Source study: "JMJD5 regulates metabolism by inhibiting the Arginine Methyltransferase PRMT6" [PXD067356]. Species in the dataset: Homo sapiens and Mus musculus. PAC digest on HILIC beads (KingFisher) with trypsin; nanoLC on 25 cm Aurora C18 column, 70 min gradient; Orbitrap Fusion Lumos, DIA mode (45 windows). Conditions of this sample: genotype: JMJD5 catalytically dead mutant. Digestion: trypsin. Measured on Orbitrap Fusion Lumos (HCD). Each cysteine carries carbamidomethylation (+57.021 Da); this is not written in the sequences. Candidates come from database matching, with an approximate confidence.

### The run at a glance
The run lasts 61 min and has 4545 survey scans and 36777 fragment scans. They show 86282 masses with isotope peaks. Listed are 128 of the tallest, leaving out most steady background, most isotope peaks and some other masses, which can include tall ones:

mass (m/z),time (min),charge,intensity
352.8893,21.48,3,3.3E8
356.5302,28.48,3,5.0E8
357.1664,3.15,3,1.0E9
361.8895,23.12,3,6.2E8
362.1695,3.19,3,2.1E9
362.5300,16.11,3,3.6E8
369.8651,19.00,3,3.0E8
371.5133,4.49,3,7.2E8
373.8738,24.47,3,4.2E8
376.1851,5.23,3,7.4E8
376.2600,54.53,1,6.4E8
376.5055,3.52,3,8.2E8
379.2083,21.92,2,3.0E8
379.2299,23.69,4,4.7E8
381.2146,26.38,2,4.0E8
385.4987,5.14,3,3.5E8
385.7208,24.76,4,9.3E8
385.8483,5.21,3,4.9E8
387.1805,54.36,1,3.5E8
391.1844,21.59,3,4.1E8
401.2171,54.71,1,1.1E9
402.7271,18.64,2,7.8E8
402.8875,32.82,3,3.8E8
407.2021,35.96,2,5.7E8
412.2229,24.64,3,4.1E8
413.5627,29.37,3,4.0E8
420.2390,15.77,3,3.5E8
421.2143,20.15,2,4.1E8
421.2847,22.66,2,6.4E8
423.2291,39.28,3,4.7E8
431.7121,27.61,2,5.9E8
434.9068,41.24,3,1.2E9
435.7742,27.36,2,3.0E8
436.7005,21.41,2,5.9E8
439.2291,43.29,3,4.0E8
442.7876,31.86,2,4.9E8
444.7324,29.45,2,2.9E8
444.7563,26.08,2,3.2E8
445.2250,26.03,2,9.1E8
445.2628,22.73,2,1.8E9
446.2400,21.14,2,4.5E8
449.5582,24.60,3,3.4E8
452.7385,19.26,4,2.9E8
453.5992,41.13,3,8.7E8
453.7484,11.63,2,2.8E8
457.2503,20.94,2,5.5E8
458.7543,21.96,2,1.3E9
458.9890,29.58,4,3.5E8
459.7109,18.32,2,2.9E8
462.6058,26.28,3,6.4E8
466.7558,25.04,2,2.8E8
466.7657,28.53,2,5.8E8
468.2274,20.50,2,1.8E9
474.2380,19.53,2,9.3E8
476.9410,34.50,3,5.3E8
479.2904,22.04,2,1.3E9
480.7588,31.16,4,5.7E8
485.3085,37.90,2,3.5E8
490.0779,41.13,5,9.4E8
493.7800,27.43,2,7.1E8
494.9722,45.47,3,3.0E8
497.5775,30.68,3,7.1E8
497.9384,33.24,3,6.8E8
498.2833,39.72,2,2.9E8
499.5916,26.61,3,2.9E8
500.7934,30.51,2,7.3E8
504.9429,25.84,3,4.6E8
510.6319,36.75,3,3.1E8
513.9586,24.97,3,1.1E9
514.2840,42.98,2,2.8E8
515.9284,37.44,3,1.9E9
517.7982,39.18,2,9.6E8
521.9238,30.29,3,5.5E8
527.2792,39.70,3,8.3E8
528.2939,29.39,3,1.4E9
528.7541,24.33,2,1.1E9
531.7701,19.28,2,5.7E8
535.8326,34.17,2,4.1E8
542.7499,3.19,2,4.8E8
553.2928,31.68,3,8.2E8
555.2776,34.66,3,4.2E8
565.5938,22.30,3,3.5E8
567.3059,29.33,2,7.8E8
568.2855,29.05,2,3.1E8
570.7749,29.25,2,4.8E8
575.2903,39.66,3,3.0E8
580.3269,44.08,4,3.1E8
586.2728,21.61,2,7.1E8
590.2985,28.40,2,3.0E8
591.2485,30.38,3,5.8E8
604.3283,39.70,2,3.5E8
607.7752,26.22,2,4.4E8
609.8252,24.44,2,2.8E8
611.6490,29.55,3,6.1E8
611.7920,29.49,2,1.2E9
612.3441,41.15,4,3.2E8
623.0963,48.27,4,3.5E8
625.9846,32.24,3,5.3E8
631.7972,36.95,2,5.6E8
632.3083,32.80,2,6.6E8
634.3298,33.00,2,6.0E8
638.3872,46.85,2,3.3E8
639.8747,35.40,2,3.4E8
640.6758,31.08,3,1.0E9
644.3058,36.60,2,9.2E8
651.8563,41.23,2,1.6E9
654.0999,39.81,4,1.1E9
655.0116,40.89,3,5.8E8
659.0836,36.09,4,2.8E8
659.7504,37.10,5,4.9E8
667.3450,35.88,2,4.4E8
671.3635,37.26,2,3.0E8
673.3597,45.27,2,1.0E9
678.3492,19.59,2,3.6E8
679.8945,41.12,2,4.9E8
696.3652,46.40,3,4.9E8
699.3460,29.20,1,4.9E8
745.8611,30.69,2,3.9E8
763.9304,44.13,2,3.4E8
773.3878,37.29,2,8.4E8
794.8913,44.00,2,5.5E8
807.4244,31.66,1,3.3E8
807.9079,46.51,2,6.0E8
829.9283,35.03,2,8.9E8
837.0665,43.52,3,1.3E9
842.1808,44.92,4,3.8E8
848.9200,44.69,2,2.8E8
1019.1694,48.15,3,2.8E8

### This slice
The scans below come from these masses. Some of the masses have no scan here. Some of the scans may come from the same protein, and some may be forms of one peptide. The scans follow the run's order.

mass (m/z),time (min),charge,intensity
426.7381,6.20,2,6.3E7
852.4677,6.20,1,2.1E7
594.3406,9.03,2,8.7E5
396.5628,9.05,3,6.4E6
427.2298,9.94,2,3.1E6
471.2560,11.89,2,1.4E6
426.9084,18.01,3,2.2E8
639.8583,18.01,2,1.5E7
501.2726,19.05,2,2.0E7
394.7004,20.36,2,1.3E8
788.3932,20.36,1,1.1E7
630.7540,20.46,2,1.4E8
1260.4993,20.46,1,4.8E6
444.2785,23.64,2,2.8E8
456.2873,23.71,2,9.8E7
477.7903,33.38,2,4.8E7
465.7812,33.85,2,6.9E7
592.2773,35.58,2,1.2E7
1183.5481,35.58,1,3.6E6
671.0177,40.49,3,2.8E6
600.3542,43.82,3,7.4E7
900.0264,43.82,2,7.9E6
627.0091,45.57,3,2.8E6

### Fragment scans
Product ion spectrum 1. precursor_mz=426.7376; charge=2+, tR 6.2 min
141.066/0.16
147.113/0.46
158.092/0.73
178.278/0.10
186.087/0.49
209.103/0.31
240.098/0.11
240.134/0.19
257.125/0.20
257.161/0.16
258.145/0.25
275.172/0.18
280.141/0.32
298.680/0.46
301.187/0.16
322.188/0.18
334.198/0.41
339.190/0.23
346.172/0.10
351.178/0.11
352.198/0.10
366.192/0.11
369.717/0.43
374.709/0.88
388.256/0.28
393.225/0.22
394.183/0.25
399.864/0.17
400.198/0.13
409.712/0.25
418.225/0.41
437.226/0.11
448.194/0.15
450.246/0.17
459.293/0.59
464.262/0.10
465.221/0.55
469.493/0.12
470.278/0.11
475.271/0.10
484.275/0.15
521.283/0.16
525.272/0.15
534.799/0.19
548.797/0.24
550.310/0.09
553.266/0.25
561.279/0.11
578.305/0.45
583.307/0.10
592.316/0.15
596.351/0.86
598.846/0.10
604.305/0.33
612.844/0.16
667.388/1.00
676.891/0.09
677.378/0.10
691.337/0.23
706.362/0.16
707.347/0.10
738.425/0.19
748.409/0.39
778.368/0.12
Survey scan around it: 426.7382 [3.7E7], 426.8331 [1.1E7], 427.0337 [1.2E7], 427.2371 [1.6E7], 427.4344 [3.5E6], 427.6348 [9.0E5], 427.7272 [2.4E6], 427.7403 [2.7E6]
Matches: {"NAAHAIQK": "99%"}
Interpreted peaks: y1 = 147.113 | y2 = 275.172 | y3 = 388.256 | y4 = 459.293 | y5 = 596.351 | y5++ = 298.680 | y6 = 667.388 | y6++ = 334.198 | y7 = 738.425 | y7++ = 369.717 | b2 = 186.087 | b3 = 257.125 | b4 = 394.183 | b5 = 465.221 | b6 = 578.305 | b7 = 706.362 | y2-H2O = 257.161 | y2-NH3 = 258.145 | b3-NH3 = 240.098 | b5-NH3 = 448.194 | b6-NH3 = 561.279 | a2 = 158.092 | a5 = 437.226 | a6 = 550.310 | prec-NH3++ = 418.225 | AH internal = 209.103 | AAH internal = 280.141 | HAI internal = 322.188 | AAHA internal = 351.178 | AHAI internal = 393.225 | HAIQ internal = 450.246

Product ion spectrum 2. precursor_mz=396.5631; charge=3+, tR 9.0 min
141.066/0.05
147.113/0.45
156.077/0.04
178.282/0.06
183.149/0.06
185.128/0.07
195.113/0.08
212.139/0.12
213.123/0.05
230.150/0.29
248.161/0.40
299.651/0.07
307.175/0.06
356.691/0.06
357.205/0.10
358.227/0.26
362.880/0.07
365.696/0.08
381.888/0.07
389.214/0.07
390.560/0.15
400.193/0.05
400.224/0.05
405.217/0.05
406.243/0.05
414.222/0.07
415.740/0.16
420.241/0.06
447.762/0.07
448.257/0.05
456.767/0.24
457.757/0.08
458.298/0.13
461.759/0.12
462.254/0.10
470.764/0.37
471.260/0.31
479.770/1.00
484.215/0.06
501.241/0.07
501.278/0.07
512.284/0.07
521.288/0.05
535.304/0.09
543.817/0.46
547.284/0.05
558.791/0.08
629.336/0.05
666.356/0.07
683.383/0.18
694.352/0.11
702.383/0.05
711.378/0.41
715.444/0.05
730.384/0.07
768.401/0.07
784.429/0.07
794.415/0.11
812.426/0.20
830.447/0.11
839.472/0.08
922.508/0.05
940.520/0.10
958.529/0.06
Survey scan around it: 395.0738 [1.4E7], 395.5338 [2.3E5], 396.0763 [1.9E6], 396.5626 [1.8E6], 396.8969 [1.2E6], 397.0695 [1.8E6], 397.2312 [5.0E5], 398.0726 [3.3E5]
Matches: {"TKQDRTPLTK": "99%"}
Interpreted peaks: y1 = 147.113 | y2 = 248.161 | y4 = 458.298 | y6 = 715.444 | y6++ = 358.227 | y7++ = 415.740 | y8 = 958.529 | y8++ = 479.770 | y9++ = 543.817 | y9+++ = 362.880 | b2 = 230.150 | b5 = 629.336 | b6 = 730.384 | b6++ = 365.696 | b7++ = 414.222 | b8 = 940.520 | b8++ = 470.764 | b9++ = 521.288 | y8-NH3++ = 471.260 | y9-NH3++ = 535.304 | b2-H2O = 212.139 | b2-NH3 = 213.123 | b6-H2O++ = 356.691 | b7-H2O++ = 405.217 | b8-H2O = 922.508 | b8-H2O++ = 461.759 | b8-NH3++ = 462.254 | b9-H2O++ = 512.284 | prec-H2O+++ = 390.560 | QDR internal = 400.193 | QDRT internal = 501.241

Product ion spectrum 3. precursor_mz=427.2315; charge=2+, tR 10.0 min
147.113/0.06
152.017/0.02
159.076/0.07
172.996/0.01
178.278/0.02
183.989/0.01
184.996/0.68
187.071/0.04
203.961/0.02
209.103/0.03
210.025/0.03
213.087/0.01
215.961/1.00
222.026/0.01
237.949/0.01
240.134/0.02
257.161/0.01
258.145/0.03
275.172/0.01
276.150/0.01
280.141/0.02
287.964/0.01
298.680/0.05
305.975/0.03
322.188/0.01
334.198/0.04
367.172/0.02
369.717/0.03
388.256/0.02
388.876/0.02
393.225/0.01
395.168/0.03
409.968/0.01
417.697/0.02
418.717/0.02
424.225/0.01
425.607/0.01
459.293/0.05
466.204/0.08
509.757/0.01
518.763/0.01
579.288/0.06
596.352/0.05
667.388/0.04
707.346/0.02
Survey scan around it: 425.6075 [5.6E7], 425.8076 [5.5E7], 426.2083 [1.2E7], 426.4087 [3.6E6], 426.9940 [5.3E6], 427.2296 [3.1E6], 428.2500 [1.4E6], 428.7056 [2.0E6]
Compared with scan 1, this peptide measures about 0.99 Da heavier. Shared peaks include that scan's y2, y3, y4, y5, y5++, y6, y6++ and y7++. Moved by the same mass: that scan's b2 to 187.071, b4 to 395.168, b5 to 466.204, b6 to 579.288, b7 to 707.346.
Matches: {"N(deam)AAHAIQK": "99%"}
Interpreted peaks: y1 = 147.113 | y2 = 275.172 | y3 = 388.256 | y4 = 459.293 | y5 = 596.352 | y5++ = 298.680 | y6 = 667.388 | y6++ = 334.198 | y7++ = 369.717 | b2 = 187.071 | b4 = 395.168 | b5 = 466.204 | b6 = 579.288 | b7 = 707.346 | y2-H2O = 257.161 | y2-NH3 = 258.145 | a2 = 159.076 | a4 = 367.172 | prec-NH3++ = 418.717 | AAH internal = 280.141 | HAI internal = 322.188 | AHAI internal = 393.225

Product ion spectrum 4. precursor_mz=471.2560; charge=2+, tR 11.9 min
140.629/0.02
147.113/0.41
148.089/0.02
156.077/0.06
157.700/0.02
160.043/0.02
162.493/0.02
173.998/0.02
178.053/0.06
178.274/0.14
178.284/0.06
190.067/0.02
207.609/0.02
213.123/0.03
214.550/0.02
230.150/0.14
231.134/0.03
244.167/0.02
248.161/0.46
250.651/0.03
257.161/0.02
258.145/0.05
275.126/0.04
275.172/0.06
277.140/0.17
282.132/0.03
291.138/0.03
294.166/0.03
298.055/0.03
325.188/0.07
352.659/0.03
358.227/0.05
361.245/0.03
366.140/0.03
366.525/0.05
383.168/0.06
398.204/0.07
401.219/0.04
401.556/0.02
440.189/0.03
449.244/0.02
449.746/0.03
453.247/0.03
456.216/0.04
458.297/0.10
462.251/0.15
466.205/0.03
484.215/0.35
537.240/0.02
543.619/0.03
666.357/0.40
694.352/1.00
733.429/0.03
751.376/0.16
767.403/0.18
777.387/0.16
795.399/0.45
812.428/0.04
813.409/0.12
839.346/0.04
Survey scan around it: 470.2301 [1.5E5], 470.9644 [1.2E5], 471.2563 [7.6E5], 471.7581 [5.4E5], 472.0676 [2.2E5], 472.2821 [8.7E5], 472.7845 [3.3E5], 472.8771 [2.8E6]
Relative to scan 2, the neutral mass is about 246.17 Da lighter. Shared peaks include scan 2's y1, y2, y4 and y6++. Shifted by that mass, divided by the ion's charge: that scan's b5 to 383.168 (b3 here), b6 to 484.215 (b4 here), b7++ to 291.138 (b5++ here), b8 to 694.352 (b6 here), b9++ to 398.204 (b7++ here).
Matches: {"(pyro)-QDRTPLTK": "99%"}
Interpreted peaks: y1 = 147.113 | y2 = 248.161 | y3 = 361.245 | y4 = 458.297 | y6++ = 358.227 | b3 = 383.168 | b4 = 484.215 | b5++ = 291.138 | b6 = 694.352 | b7 = 795.399 | b7++ = 398.204 | y2-H2O = 230.150 | y2-NH3 = 231.134 | b3-NH3 = 366.140 | b4-H2O = 466.205 | b5-H2O++ = 282.132 | b7-H2O = 777.387 | a6 = 666.357 | a7 = 767.403 | prec-H2O++ = 462.251

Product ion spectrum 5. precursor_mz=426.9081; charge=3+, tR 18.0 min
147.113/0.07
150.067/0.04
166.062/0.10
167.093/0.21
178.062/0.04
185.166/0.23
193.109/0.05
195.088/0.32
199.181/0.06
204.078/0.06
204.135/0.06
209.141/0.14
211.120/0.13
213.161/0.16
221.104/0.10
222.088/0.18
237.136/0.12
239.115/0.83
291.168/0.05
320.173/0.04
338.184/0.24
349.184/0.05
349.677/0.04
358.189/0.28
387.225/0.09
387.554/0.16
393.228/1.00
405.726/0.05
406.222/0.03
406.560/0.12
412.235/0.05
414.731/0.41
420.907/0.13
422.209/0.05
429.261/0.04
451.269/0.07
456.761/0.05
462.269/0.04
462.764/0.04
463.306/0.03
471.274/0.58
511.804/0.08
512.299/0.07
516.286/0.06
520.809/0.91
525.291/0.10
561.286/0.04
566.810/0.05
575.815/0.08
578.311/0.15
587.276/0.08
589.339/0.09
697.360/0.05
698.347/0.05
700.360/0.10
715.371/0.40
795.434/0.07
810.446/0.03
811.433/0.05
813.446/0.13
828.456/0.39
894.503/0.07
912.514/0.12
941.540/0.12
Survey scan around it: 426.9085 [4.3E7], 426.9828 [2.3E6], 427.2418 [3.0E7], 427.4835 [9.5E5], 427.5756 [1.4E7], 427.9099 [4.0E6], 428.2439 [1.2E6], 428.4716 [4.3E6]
Matches: {"THVLLHRMSGK": "99%"}
Interpreted peaks: y1 = 147.113 | y2 = 204.135 | y3 = 291.168 | y4 = 422.209 | y5 = 578.311 | y6 = 715.371 | y6++ = 358.189 | y7 = 828.456 | y7++ = 414.731 | y8 = 941.540 | y8++ = 471.274 | y9++ = 520.809 | y10++ = 589.339 | y10+++ = 393.228 | b2 = 239.115 | b3 = 338.184 | b4 = 451.269 | b7++ = 429.261 | b10++ = 566.810 | y5-NH3 = 561.286 | y6-H2O = 697.360 | y6-NH3 = 698.347 | y6-H2O++ = 349.184 | y6-NH3++ = 349.677 | y7-H2O = 810.446 | y7-NH3 = 811.433 | y7-H2O++ = 405.726 | y7-NH3++ = 406.222 | y8-H2O++ = 462.269 | y8-NH3++ = 462.764 | y9-H2O++ = 511.804 | y9-NH3++ = 512.299 | b2-H2O = 221.104 | b3-H2O = 320.173 | a2 = 211.120 | prec-H2O+++ = 420.907 | VL-CO internal = 185.166 | HV-CO internal = 209.141 | VL internal = 213.161 | HV internal = 237.136 | HVLL internal = 463.306

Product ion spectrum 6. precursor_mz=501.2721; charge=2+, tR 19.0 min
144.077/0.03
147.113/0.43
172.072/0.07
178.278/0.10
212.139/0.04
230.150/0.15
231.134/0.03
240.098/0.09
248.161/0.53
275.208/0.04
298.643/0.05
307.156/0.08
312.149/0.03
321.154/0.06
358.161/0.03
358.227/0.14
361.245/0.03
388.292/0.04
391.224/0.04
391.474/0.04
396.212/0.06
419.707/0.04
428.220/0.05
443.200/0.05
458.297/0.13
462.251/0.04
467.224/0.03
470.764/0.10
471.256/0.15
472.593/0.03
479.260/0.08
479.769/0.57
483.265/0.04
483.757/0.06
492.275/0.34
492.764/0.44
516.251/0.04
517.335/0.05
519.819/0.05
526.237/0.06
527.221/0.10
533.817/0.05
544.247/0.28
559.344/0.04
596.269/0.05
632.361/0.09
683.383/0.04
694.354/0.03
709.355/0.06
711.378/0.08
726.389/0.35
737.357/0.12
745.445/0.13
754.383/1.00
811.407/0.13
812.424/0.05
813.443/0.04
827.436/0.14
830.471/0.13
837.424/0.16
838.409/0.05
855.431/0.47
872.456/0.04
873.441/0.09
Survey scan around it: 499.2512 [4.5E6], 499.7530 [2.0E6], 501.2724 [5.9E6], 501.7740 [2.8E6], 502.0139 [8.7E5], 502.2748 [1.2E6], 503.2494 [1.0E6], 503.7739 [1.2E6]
Compared with scan 4, the neutral mass is about 60.03 Da heavier. Shared peaks include that scan's y1, y2, y3, y4 and y6++. Moved by the same mass, divided by the ion's charge: that scan's b3 to 443.200, b4 to 544.247, b5++ to 321.154, b6 to 754.383, b7 to 855.431.
Matches: {"(carb)-QDRTPLTK": "85%", "something else": "15%"}
Interpreted peaks: y1 = 147.113 | y2 = 248.161 | y3 = 361.245 | y4 = 458.297 | y5 = 559.344 | y6++ = 358.227 | y7 = 830.471 | b1 = 172.072 | b3 = 443.200 | b4 = 544.247 | b5++ = 321.154 | b6 = 754.383 | b7 = 855.431 | b7++ = 428.220 | y2-H2O = 230.150 | y2-NH3 = 231.134 | y7-NH3 = 813.443 | b4-H2O = 526.237 | b4-NH3 = 527.221 | b5-H2O++ = 312.149 | b6-NH3 = 737.357 | b7-H2O = 837.424 | b7-NH3 = 838.409 | b7-NH3++ = 419.707 | a1 = 144.077 | a4 = 516.251 | a6 = 726.389 | a7 = 827.436 | prec-NH3++ = 492.764

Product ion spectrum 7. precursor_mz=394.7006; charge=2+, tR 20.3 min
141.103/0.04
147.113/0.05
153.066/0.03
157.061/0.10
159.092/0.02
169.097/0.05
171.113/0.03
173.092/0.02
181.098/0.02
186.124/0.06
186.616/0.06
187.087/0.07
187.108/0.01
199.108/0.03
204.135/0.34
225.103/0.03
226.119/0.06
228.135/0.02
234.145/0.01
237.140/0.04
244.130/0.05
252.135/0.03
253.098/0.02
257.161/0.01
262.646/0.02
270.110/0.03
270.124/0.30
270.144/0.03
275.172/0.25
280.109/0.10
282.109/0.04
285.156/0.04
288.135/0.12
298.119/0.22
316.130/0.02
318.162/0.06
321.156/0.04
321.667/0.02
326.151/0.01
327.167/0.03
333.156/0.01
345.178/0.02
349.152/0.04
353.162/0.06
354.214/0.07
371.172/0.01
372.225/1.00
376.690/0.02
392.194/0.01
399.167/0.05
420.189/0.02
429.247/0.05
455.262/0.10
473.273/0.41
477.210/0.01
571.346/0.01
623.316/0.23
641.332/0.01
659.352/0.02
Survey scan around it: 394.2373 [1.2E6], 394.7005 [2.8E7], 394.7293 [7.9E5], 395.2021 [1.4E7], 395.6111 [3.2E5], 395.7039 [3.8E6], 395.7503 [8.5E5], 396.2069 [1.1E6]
Matches: {"EWTPAGK": "99%"}
Interpreted peaks: y1 = 147.113 | y2 = 204.135 | y3 = 275.172 | y4 = 372.225 | y4++ = 186.616 | y5 = 473.273 | y5++ = 237.140 | y6 = 659.352 | b2 = 316.130 | y2-H2O = 186.124 | y2-NH3 = 187.108 | y3-H2O = 257.161 | y4-H2O = 354.214 | y5-H2O = 455.262 | y5-H2O++ = 228.135 | y6-NH3++ = 321.667 | b2-H2O = 298.119 | b3-H2O = 399.167 | a2 = 288.135 | PA-CO internal = 141.103 | PA internal = 169.097 | TP-CO internal = 171.113 | TP-H2O internal = 181.098 | TP internal = 199.108 | PAG internal = 226.119 | TPA-H2O internal = 252.135 | TPA internal = 270.144 | TPAG internal = 327.167 | imm W = 159.092

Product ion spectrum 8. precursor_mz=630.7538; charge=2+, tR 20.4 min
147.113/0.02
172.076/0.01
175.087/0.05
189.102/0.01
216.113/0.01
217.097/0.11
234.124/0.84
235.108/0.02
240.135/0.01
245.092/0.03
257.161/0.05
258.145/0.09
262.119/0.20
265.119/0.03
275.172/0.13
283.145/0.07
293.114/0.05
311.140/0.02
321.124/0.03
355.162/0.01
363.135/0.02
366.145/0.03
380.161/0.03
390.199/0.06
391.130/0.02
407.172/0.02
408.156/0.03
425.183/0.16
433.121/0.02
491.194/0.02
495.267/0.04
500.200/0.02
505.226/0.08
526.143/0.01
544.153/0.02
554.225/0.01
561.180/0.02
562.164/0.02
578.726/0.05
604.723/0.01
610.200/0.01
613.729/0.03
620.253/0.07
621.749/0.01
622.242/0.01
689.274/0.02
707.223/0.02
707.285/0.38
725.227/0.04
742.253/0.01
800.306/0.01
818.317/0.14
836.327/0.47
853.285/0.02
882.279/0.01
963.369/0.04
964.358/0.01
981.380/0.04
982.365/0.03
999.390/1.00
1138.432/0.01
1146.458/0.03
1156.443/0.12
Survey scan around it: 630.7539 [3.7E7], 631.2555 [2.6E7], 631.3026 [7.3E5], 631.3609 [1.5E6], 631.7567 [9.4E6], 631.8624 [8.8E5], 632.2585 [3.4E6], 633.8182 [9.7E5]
Matches: {"NFYESDDDQK": "99%"}
Interpreted peaks: y1 = 147.113 | y2 = 275.172 | y3 = 390.199 | y4 = 505.226 | y5 = 620.253 | y6 = 707.285 | y7 = 836.327 | y8 = 999.390 | y8++ = 500.200 | y9 = 1146.458 | b2 = 262.119 | b3 = 425.183 | b4 = 554.225 | y2-H2O = 257.161 | y2-NH3 = 258.145 | y6-H2O = 689.274 | y7-H2O = 818.317 | y8-H2O = 981.380 | y8-NH3 = 982.365 | y8-H2O++ = 491.194 | b2-NH3 = 245.092 | b3-H2O = 407.172 | b3-NH3 = 408.156 | a2 = 234.124 | prec-H2O++ = 621.749 | prec-NH3++ = 622.242 | YE-CO internal = 265.119 | FY-CO internal = 283.145 | YE internal = 293.114 | FY internal = 311.140 | SDDD internal = 433.121

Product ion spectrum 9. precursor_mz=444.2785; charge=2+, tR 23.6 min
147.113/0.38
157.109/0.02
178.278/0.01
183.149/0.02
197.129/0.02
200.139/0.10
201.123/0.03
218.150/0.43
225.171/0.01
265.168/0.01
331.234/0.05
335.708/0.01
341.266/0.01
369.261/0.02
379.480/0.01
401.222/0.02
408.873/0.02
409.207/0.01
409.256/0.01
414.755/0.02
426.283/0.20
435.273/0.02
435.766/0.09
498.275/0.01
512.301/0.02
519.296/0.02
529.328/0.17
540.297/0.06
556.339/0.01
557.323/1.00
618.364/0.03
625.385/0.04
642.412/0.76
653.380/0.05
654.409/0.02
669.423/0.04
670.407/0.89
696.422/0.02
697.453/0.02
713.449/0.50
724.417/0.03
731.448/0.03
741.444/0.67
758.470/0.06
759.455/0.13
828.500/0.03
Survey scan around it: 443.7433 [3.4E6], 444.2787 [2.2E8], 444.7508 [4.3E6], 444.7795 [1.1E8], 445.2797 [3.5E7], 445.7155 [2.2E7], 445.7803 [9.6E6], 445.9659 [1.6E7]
Matches: {"RIVGMIAK": "99%"}
Interpreted peaks: y1 = 147.113 | y2 = 218.150 | y3 = 331.234 | y5 = 519.296 | y6 = 618.364 | y7 = 731.448 | b3 = 369.261 | b4 = 426.283 | b5 = 557.323 | b6 = 670.407 | b6++ = 335.708 | b7 = 741.444 | y2-H2O = 200.139 | y2-NH3 = 201.123 | b4-NH3 = 409.256 | b5-NH3 = 540.297 | b6-NH3 = 653.380 | b7-NH3 = 724.417 | a3 = 341.266 | a5 = 529.328 | a6 = 642.412 | a7 = 713.449 | prec-H2O++ = 435.273 | prec-NH3++ = 435.766 | IVGM internal = 401.222

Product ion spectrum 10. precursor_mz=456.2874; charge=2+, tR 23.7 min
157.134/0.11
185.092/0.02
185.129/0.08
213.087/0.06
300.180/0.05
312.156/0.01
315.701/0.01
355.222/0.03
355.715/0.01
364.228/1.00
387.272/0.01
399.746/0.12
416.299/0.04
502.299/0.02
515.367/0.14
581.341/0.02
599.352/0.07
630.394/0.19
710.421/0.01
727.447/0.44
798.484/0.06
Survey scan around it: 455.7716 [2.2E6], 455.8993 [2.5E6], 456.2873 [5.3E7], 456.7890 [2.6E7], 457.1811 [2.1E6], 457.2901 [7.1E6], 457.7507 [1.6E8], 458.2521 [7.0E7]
Matches: {"IAPDVLRK": "99%"}
Interpreted peaks: y3 = 416.299 | y4 = 515.367 | y5 = 630.394 | y5++ = 315.701 | y6 = 727.447 | y6++ = 364.228 | y7 = 798.484 | y7++ = 399.746 | b2 = 185.129 | y6-NH3 = 710.421 | y6-H2O++ = 355.222 | y6-NH3++ = 355.715 | a2 = 157.134 | PD-CO internal = 185.092 | PD internal = 213.087 | PDV internal = 312.156 | PDVLR internal = 581.341

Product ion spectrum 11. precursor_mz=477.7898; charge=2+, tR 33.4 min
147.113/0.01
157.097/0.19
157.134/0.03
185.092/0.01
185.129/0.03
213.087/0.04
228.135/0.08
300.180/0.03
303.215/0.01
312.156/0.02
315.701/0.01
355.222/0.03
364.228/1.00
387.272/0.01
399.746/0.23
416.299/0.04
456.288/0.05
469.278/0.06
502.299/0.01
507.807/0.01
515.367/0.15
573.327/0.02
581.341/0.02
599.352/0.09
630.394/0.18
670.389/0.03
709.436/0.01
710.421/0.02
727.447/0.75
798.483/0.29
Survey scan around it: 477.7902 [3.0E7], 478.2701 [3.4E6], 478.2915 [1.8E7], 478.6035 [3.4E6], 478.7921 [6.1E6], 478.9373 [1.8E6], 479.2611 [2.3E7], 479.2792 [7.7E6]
Relative to scan 10, this peptide measures about 43.00 Da heavier. Recurring here: scan 10's y3, y4, y5, y5++, y6, y6++, y7 and y7++. Shifted by that mass: that scan's b2 to 228.135.
Matches: {"(carb)-IAPDVLRK": "80%", "something else": "20%"}
Interpreted peaks: y1 = 147.113 | y2 = 303.215 | y3 = 416.299 | y4 = 515.367 | y5 = 630.394 | y5++ = 315.701 | y6 = 727.447 | y6++ = 364.228 | y7 = 798.483 | y7++ = 399.746 | b1 = 157.097 | b2 = 228.135 | y6-H2O = 709.436 | y6-NH3 = 710.421 | y6-H2O++ = 355.222 | prec-NH3++ = 469.278 | PD-CO internal = 185.092 | PD internal = 213.087 | PDV internal = 312.156 | PDVLR internal = 581.341

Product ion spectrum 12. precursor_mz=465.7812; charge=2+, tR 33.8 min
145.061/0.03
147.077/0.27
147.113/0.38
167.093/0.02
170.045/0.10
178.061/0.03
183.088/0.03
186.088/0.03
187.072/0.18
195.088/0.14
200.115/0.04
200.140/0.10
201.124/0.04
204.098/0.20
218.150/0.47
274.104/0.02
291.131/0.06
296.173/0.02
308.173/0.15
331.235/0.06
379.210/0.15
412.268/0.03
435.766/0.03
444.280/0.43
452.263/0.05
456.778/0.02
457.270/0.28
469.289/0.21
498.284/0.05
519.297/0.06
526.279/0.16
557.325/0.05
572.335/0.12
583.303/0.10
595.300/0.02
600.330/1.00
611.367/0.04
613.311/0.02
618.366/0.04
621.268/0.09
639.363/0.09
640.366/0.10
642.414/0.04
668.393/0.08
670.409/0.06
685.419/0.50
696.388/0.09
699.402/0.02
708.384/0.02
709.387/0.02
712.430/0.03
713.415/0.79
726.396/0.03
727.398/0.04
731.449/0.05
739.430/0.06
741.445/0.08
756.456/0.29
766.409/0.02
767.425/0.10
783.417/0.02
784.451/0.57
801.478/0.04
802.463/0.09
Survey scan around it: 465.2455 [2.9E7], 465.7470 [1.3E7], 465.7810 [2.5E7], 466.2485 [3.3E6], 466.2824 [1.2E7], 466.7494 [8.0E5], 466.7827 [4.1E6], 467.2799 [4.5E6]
Relative to scan 9, the neutral mass is about 43.01 Da heavier. The peaks in common include scan 9's y1, y2, y3, y5, y6 and y7. Shifted by that mass: scan 9's b3 to 412.268, b4 to 469.289, b5 to 600.330, b6 to 713.415, b7 to 784.451.
Matches: {"(carb)-RIVGMIAK": "90%"}
Interpreted peaks: y1 = 147.113 | y2 = 218.150 | y3 = 331.235 | y5 = 519.297 | y6 = 618.366 | y7 = 731.449 | b1 = 200.115 | b3 = 412.268 | b4 = 469.289 | b5 = 600.330 | b6 = 713.415 | b7 = 784.451 | y2-H2O = 200.140 | y2-NH3 = 201.124 | b2-NH3 = 296.173 | b4-NH3 = 452.263 | b5-NH3 = 583.303 | b6-NH3 = 696.388 | b7-NH3 = 767.425 | a5 = 572.335 | a6 = 685.419 | a7 = 756.456 | prec-H2O++ = 456.778 | prec-NH3++ = 457.270

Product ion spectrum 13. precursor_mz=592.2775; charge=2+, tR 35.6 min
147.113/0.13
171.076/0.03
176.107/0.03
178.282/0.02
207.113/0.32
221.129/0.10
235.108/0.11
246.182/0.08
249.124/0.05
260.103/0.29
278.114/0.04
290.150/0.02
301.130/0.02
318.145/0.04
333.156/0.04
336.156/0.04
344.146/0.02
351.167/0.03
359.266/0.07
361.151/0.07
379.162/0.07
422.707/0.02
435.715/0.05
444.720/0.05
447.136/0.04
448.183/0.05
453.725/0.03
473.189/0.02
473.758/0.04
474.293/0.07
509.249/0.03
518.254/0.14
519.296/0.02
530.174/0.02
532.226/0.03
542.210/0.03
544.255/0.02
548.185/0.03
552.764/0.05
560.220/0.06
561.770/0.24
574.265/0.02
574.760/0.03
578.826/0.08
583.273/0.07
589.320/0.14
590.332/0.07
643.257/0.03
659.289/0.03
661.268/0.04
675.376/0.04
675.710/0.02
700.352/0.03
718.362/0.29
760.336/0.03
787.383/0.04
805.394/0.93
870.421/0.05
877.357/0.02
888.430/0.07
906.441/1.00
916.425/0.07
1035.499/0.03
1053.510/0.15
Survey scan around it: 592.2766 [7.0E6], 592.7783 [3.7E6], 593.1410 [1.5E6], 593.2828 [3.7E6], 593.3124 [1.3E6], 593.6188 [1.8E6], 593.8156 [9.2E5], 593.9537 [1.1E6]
Matches: {"(carb)-SFTSEDDLVK": "90%"}
Interpreted peaks: y1 = 147.113 | y2 = 246.182 | y3 = 359.266 | y4 = 474.293 | y5 = 589.320 | y6 = 718.362 | y7 = 805.394 | y8 = 906.441 | y8++ = 453.725 | y9 = 1053.510 | b2 = 278.114 | b3 = 379.162 | y6-H2O = 700.352 | y7-H2O = 787.383 | y8-H2O = 888.430 | y8-H2O++ = 444.720 | y9-H2O = 1035.499 | y9-H2O++ = 518.254 | b2-H2O = 260.103 | b3-H2O = 361.151 | b4-H2O = 448.183 | a3 = 351.167 | prec-H2O++ = 583.273 | FT-CO internal = 221.129 | FT internal = 249.124 | FTS-H2O internal = 318.145 | FTS internal = 336.156 | DDL internal = 344.146 | SEDD internal = 447.136 | EDDL internal = 473.189

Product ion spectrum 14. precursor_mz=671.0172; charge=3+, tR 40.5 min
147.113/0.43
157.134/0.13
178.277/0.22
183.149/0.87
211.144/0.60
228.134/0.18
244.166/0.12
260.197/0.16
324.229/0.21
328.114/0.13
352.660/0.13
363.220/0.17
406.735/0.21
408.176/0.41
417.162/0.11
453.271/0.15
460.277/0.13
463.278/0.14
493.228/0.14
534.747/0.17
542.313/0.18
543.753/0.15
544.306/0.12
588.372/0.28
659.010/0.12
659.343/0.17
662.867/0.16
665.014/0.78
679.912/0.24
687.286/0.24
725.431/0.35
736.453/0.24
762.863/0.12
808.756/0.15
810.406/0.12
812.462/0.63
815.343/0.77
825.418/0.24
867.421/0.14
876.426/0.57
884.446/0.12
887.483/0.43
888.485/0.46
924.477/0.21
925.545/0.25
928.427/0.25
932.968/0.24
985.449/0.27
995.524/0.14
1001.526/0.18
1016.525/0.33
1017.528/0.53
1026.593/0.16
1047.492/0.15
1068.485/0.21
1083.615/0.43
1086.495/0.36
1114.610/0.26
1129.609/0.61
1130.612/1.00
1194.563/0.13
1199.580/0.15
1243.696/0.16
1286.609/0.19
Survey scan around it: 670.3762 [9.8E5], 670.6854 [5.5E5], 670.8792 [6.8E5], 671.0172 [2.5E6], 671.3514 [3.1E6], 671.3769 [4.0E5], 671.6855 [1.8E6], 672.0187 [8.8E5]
Matches: {"DRDH(ox)FQLGTLSHTLNIK": "70%", "something else": "30%"}
Interpreted peaks: y1 = 147.113 | y2 = 260.197 | y4++ = 244.166 | y5 = 588.372 | y6 = 725.431 | y6++ = 363.220 | y7 = 812.462 | y7++ = 406.735 | y8 = 925.545 | y8++ = 463.278 | y9 = 1026.593 | y10 = 1083.615 | y10++ = 542.313 | b5 = 687.286 | b6 = 815.343 | b6++ = 408.176 | b7 = 928.427 | b8 = 985.449 | b8++ = 493.228 | b9 = 1086.495 | b9++ = 543.753 | b10 = 1199.580 | b11 = 1286.609 | b13++ = 762.863 | b15++ = 876.426 | b16++ = 932.968 | b9-H2O = 1068.485 | b9-H2O++ = 534.747 | b14-H2O++ = 810.406 | b15-H2O++ = 867.421 | prec-H2O+++ = 665.014 | LN internal = 228.134

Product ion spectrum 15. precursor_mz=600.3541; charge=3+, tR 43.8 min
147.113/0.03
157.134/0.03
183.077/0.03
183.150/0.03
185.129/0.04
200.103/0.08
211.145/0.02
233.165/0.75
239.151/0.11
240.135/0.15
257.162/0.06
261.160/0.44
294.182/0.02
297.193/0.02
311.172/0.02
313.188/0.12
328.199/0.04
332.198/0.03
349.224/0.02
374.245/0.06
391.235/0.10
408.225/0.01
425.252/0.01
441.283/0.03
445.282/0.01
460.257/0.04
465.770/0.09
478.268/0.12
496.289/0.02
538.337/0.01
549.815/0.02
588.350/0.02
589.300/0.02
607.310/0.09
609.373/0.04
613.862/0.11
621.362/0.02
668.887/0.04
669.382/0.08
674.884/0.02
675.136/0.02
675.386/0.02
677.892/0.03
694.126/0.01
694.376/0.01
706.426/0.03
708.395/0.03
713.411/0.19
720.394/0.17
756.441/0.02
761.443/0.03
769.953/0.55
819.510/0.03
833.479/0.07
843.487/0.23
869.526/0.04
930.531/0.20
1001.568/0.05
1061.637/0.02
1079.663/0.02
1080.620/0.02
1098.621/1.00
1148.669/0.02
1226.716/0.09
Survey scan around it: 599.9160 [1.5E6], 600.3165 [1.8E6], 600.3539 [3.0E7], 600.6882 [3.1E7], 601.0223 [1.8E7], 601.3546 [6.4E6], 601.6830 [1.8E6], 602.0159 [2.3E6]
Matches: {"IFLAQKPAPLLESPFK": "99%"}
Interpreted peaks: y1 = 147.113 | y2 = 294.182 | y3 = 391.235 | y4 = 478.268 | y5 = 607.310 | y6 = 720.394 | y7 = 833.479 | y8 = 930.531 | y8++ = 465.770 | y9 = 1001.568 | y10 = 1098.621 | y10++ = 549.815 | y11 = 1226.716 | y11++ = 613.862 | y12++ = 677.892 | y13++ = 713.411 | y14++ = 769.953 | y15++ = 843.487 | b2 = 261.160 | b3 = 374.245 | b4 = 445.282 | b8 = 869.526 | b10 = 1079.663 | y4-H2O = 460.257 | y5-H2O = 589.300 | y10-H2O = 1080.620 | y12-H2O++ = 668.887 | y12-NH3++ = 669.382 | y14-NH3++ = 761.443 | a2 = 233.165 | LA-CO internal = 157.134 | PL-CO internal = 183.150 | LA internal = 185.129 | AQ internal = 200.103 | PL internal = 211.145 | QK internal = 257.162 | KPA internal = 297.193 | LAQ internal = 313.188 | AQK internal = 328.199 | FLA internal = 332.198 | AQKP internal = 425.252 | LAQK internal = 441.283 | PAPLLE internal = 621.362

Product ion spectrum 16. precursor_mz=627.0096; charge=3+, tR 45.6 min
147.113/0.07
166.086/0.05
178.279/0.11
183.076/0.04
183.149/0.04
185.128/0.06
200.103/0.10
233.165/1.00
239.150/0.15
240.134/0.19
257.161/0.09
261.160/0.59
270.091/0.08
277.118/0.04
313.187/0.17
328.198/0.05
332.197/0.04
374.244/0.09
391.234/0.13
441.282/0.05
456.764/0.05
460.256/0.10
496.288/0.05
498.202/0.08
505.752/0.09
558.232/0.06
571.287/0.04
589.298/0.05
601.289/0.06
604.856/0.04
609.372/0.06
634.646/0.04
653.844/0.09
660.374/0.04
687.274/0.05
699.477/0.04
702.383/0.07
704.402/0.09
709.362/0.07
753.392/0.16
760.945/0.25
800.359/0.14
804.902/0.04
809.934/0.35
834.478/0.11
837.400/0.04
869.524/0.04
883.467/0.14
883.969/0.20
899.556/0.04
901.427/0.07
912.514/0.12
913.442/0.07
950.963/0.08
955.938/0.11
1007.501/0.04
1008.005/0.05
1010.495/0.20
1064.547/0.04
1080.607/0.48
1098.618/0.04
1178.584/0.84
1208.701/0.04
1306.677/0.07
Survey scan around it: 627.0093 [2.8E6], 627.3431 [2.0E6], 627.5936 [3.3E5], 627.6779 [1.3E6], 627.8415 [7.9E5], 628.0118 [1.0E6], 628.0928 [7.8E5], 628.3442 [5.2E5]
Against scan 15, this peptide measures about 79.97 Da heavier. Shared peaks include that scan's b2, b3, b8, y1 and y3. Moved by the same mass: that scan's y4 to 558.232, y5 to 687.274, y6 to 800.359, y7 to 913.442, y8 to 1010.495.
Matches: {"IFLAQKPAPLLES(ph)PFK": "99%"}
Interpreted peaks: y1 = 147.113 | y3 = 391.234 | y4 = 558.232 | y5 = 687.274 | y6 = 800.359 | y7 = 913.442 | y8 = 1010.495 | y8++ = 505.752 | y10 = 1178.584 | y11 = 1306.677 | y11++ = 653.844 | y13++ = 753.392 | y14++ = 809.934 | y15++ = 883.467 | b2 = 261.160 | b3 = 374.244 | b8 = 869.524 | y4-H3PO4 = 460.256 | y5-H3PO4 = 589.298 | y6-H3PO4 = 702.383 | y8-H3PO4 = 912.514 | y8-H3PO4++ = 456.764 | y10-H3PO4 = 1080.607 | y11-H3PO4 = 1208.701 | y11-H3PO4++ = 604.856 | y12-NH3++ = 709.362 | y13-H3PO4++ = 704.402 | y14-H3PO4++ = 760.945 | y15-H3PO4++ = 834.478 | a2 = 233.165 | LA internal = 185.128 | AQ internal = 200.103 | QK internal = 257.161 | LAQ internal = 313.187 | AQK internal = 328.198 | FLA internal = 332.197 | LAQK internal = 441.282 | y15++ iso1 = 883.969

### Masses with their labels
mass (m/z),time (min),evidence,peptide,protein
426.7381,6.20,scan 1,NAAHAIQK,AP3B1
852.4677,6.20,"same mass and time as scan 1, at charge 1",NAAHAIQK,AP3B1
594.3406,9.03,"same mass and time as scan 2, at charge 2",TKQDRTPLTK,AP3B1
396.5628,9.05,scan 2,TKQDRTPLTK,AP3B1
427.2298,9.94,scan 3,N(deam)AAHAIQK,AP3B1
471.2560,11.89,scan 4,(pyro)-QDRTPLTK,AP3B1
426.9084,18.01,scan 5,THVLLHRMSGK,AP3B1
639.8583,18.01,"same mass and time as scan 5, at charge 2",THVLLHRMSGK,AP3B1
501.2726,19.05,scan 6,(carb)-QDRTPLTK,AP3B1
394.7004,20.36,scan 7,EWTPAGK,AP3B1
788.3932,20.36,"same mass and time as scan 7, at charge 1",EWTPAGK,AP3B1
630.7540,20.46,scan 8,NFYESDDDQK,AP3B1
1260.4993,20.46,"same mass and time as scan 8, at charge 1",NFYESDDDQK,AP3B1
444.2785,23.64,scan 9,RIVGMIAK,AP3B1
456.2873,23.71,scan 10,IAPDVLRK,AP3B1 (or a close relative)
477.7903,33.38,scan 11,(carb)-IAPDVLRK (uncertain),"AP3B1 (or a close relative), if the peptide is right"
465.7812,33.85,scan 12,(carb)-RIVGMIAK,AP3B1
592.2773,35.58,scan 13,(carb)-SFTSEDDLVK,AP3B1
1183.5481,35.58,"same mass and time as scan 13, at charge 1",(carb)-SFTSEDDLVK,AP3B1
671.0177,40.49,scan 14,DRDH(ox)FQLGTLSHTLNIK (uncertain),"AP3B1, if the peptide is right"
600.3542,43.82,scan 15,IFLAQKPAPLLESPFK,AP3B1
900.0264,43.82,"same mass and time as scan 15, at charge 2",IFLAQKPAPLLESPFK,AP3B1
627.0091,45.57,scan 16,IFLAQKPAPLLES(ph)PFK,AP3B1

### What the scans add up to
- Scans 1, 2, 3, 4, 5, 6, 7, 8, 9, 10, 12, 13, 15 and 16: 10 peptides of AP-3 complex subunit beta-1 (AP3B1, O00203). These scans cover residues 65-72, 169-176, 272-281, 513-520, 524-533, 597-612, 659-665, 805-814 and 870-880 of its 1094 residues. 1 of the peptides could also come from a close relative. Scans 11 and 14 may belong here too.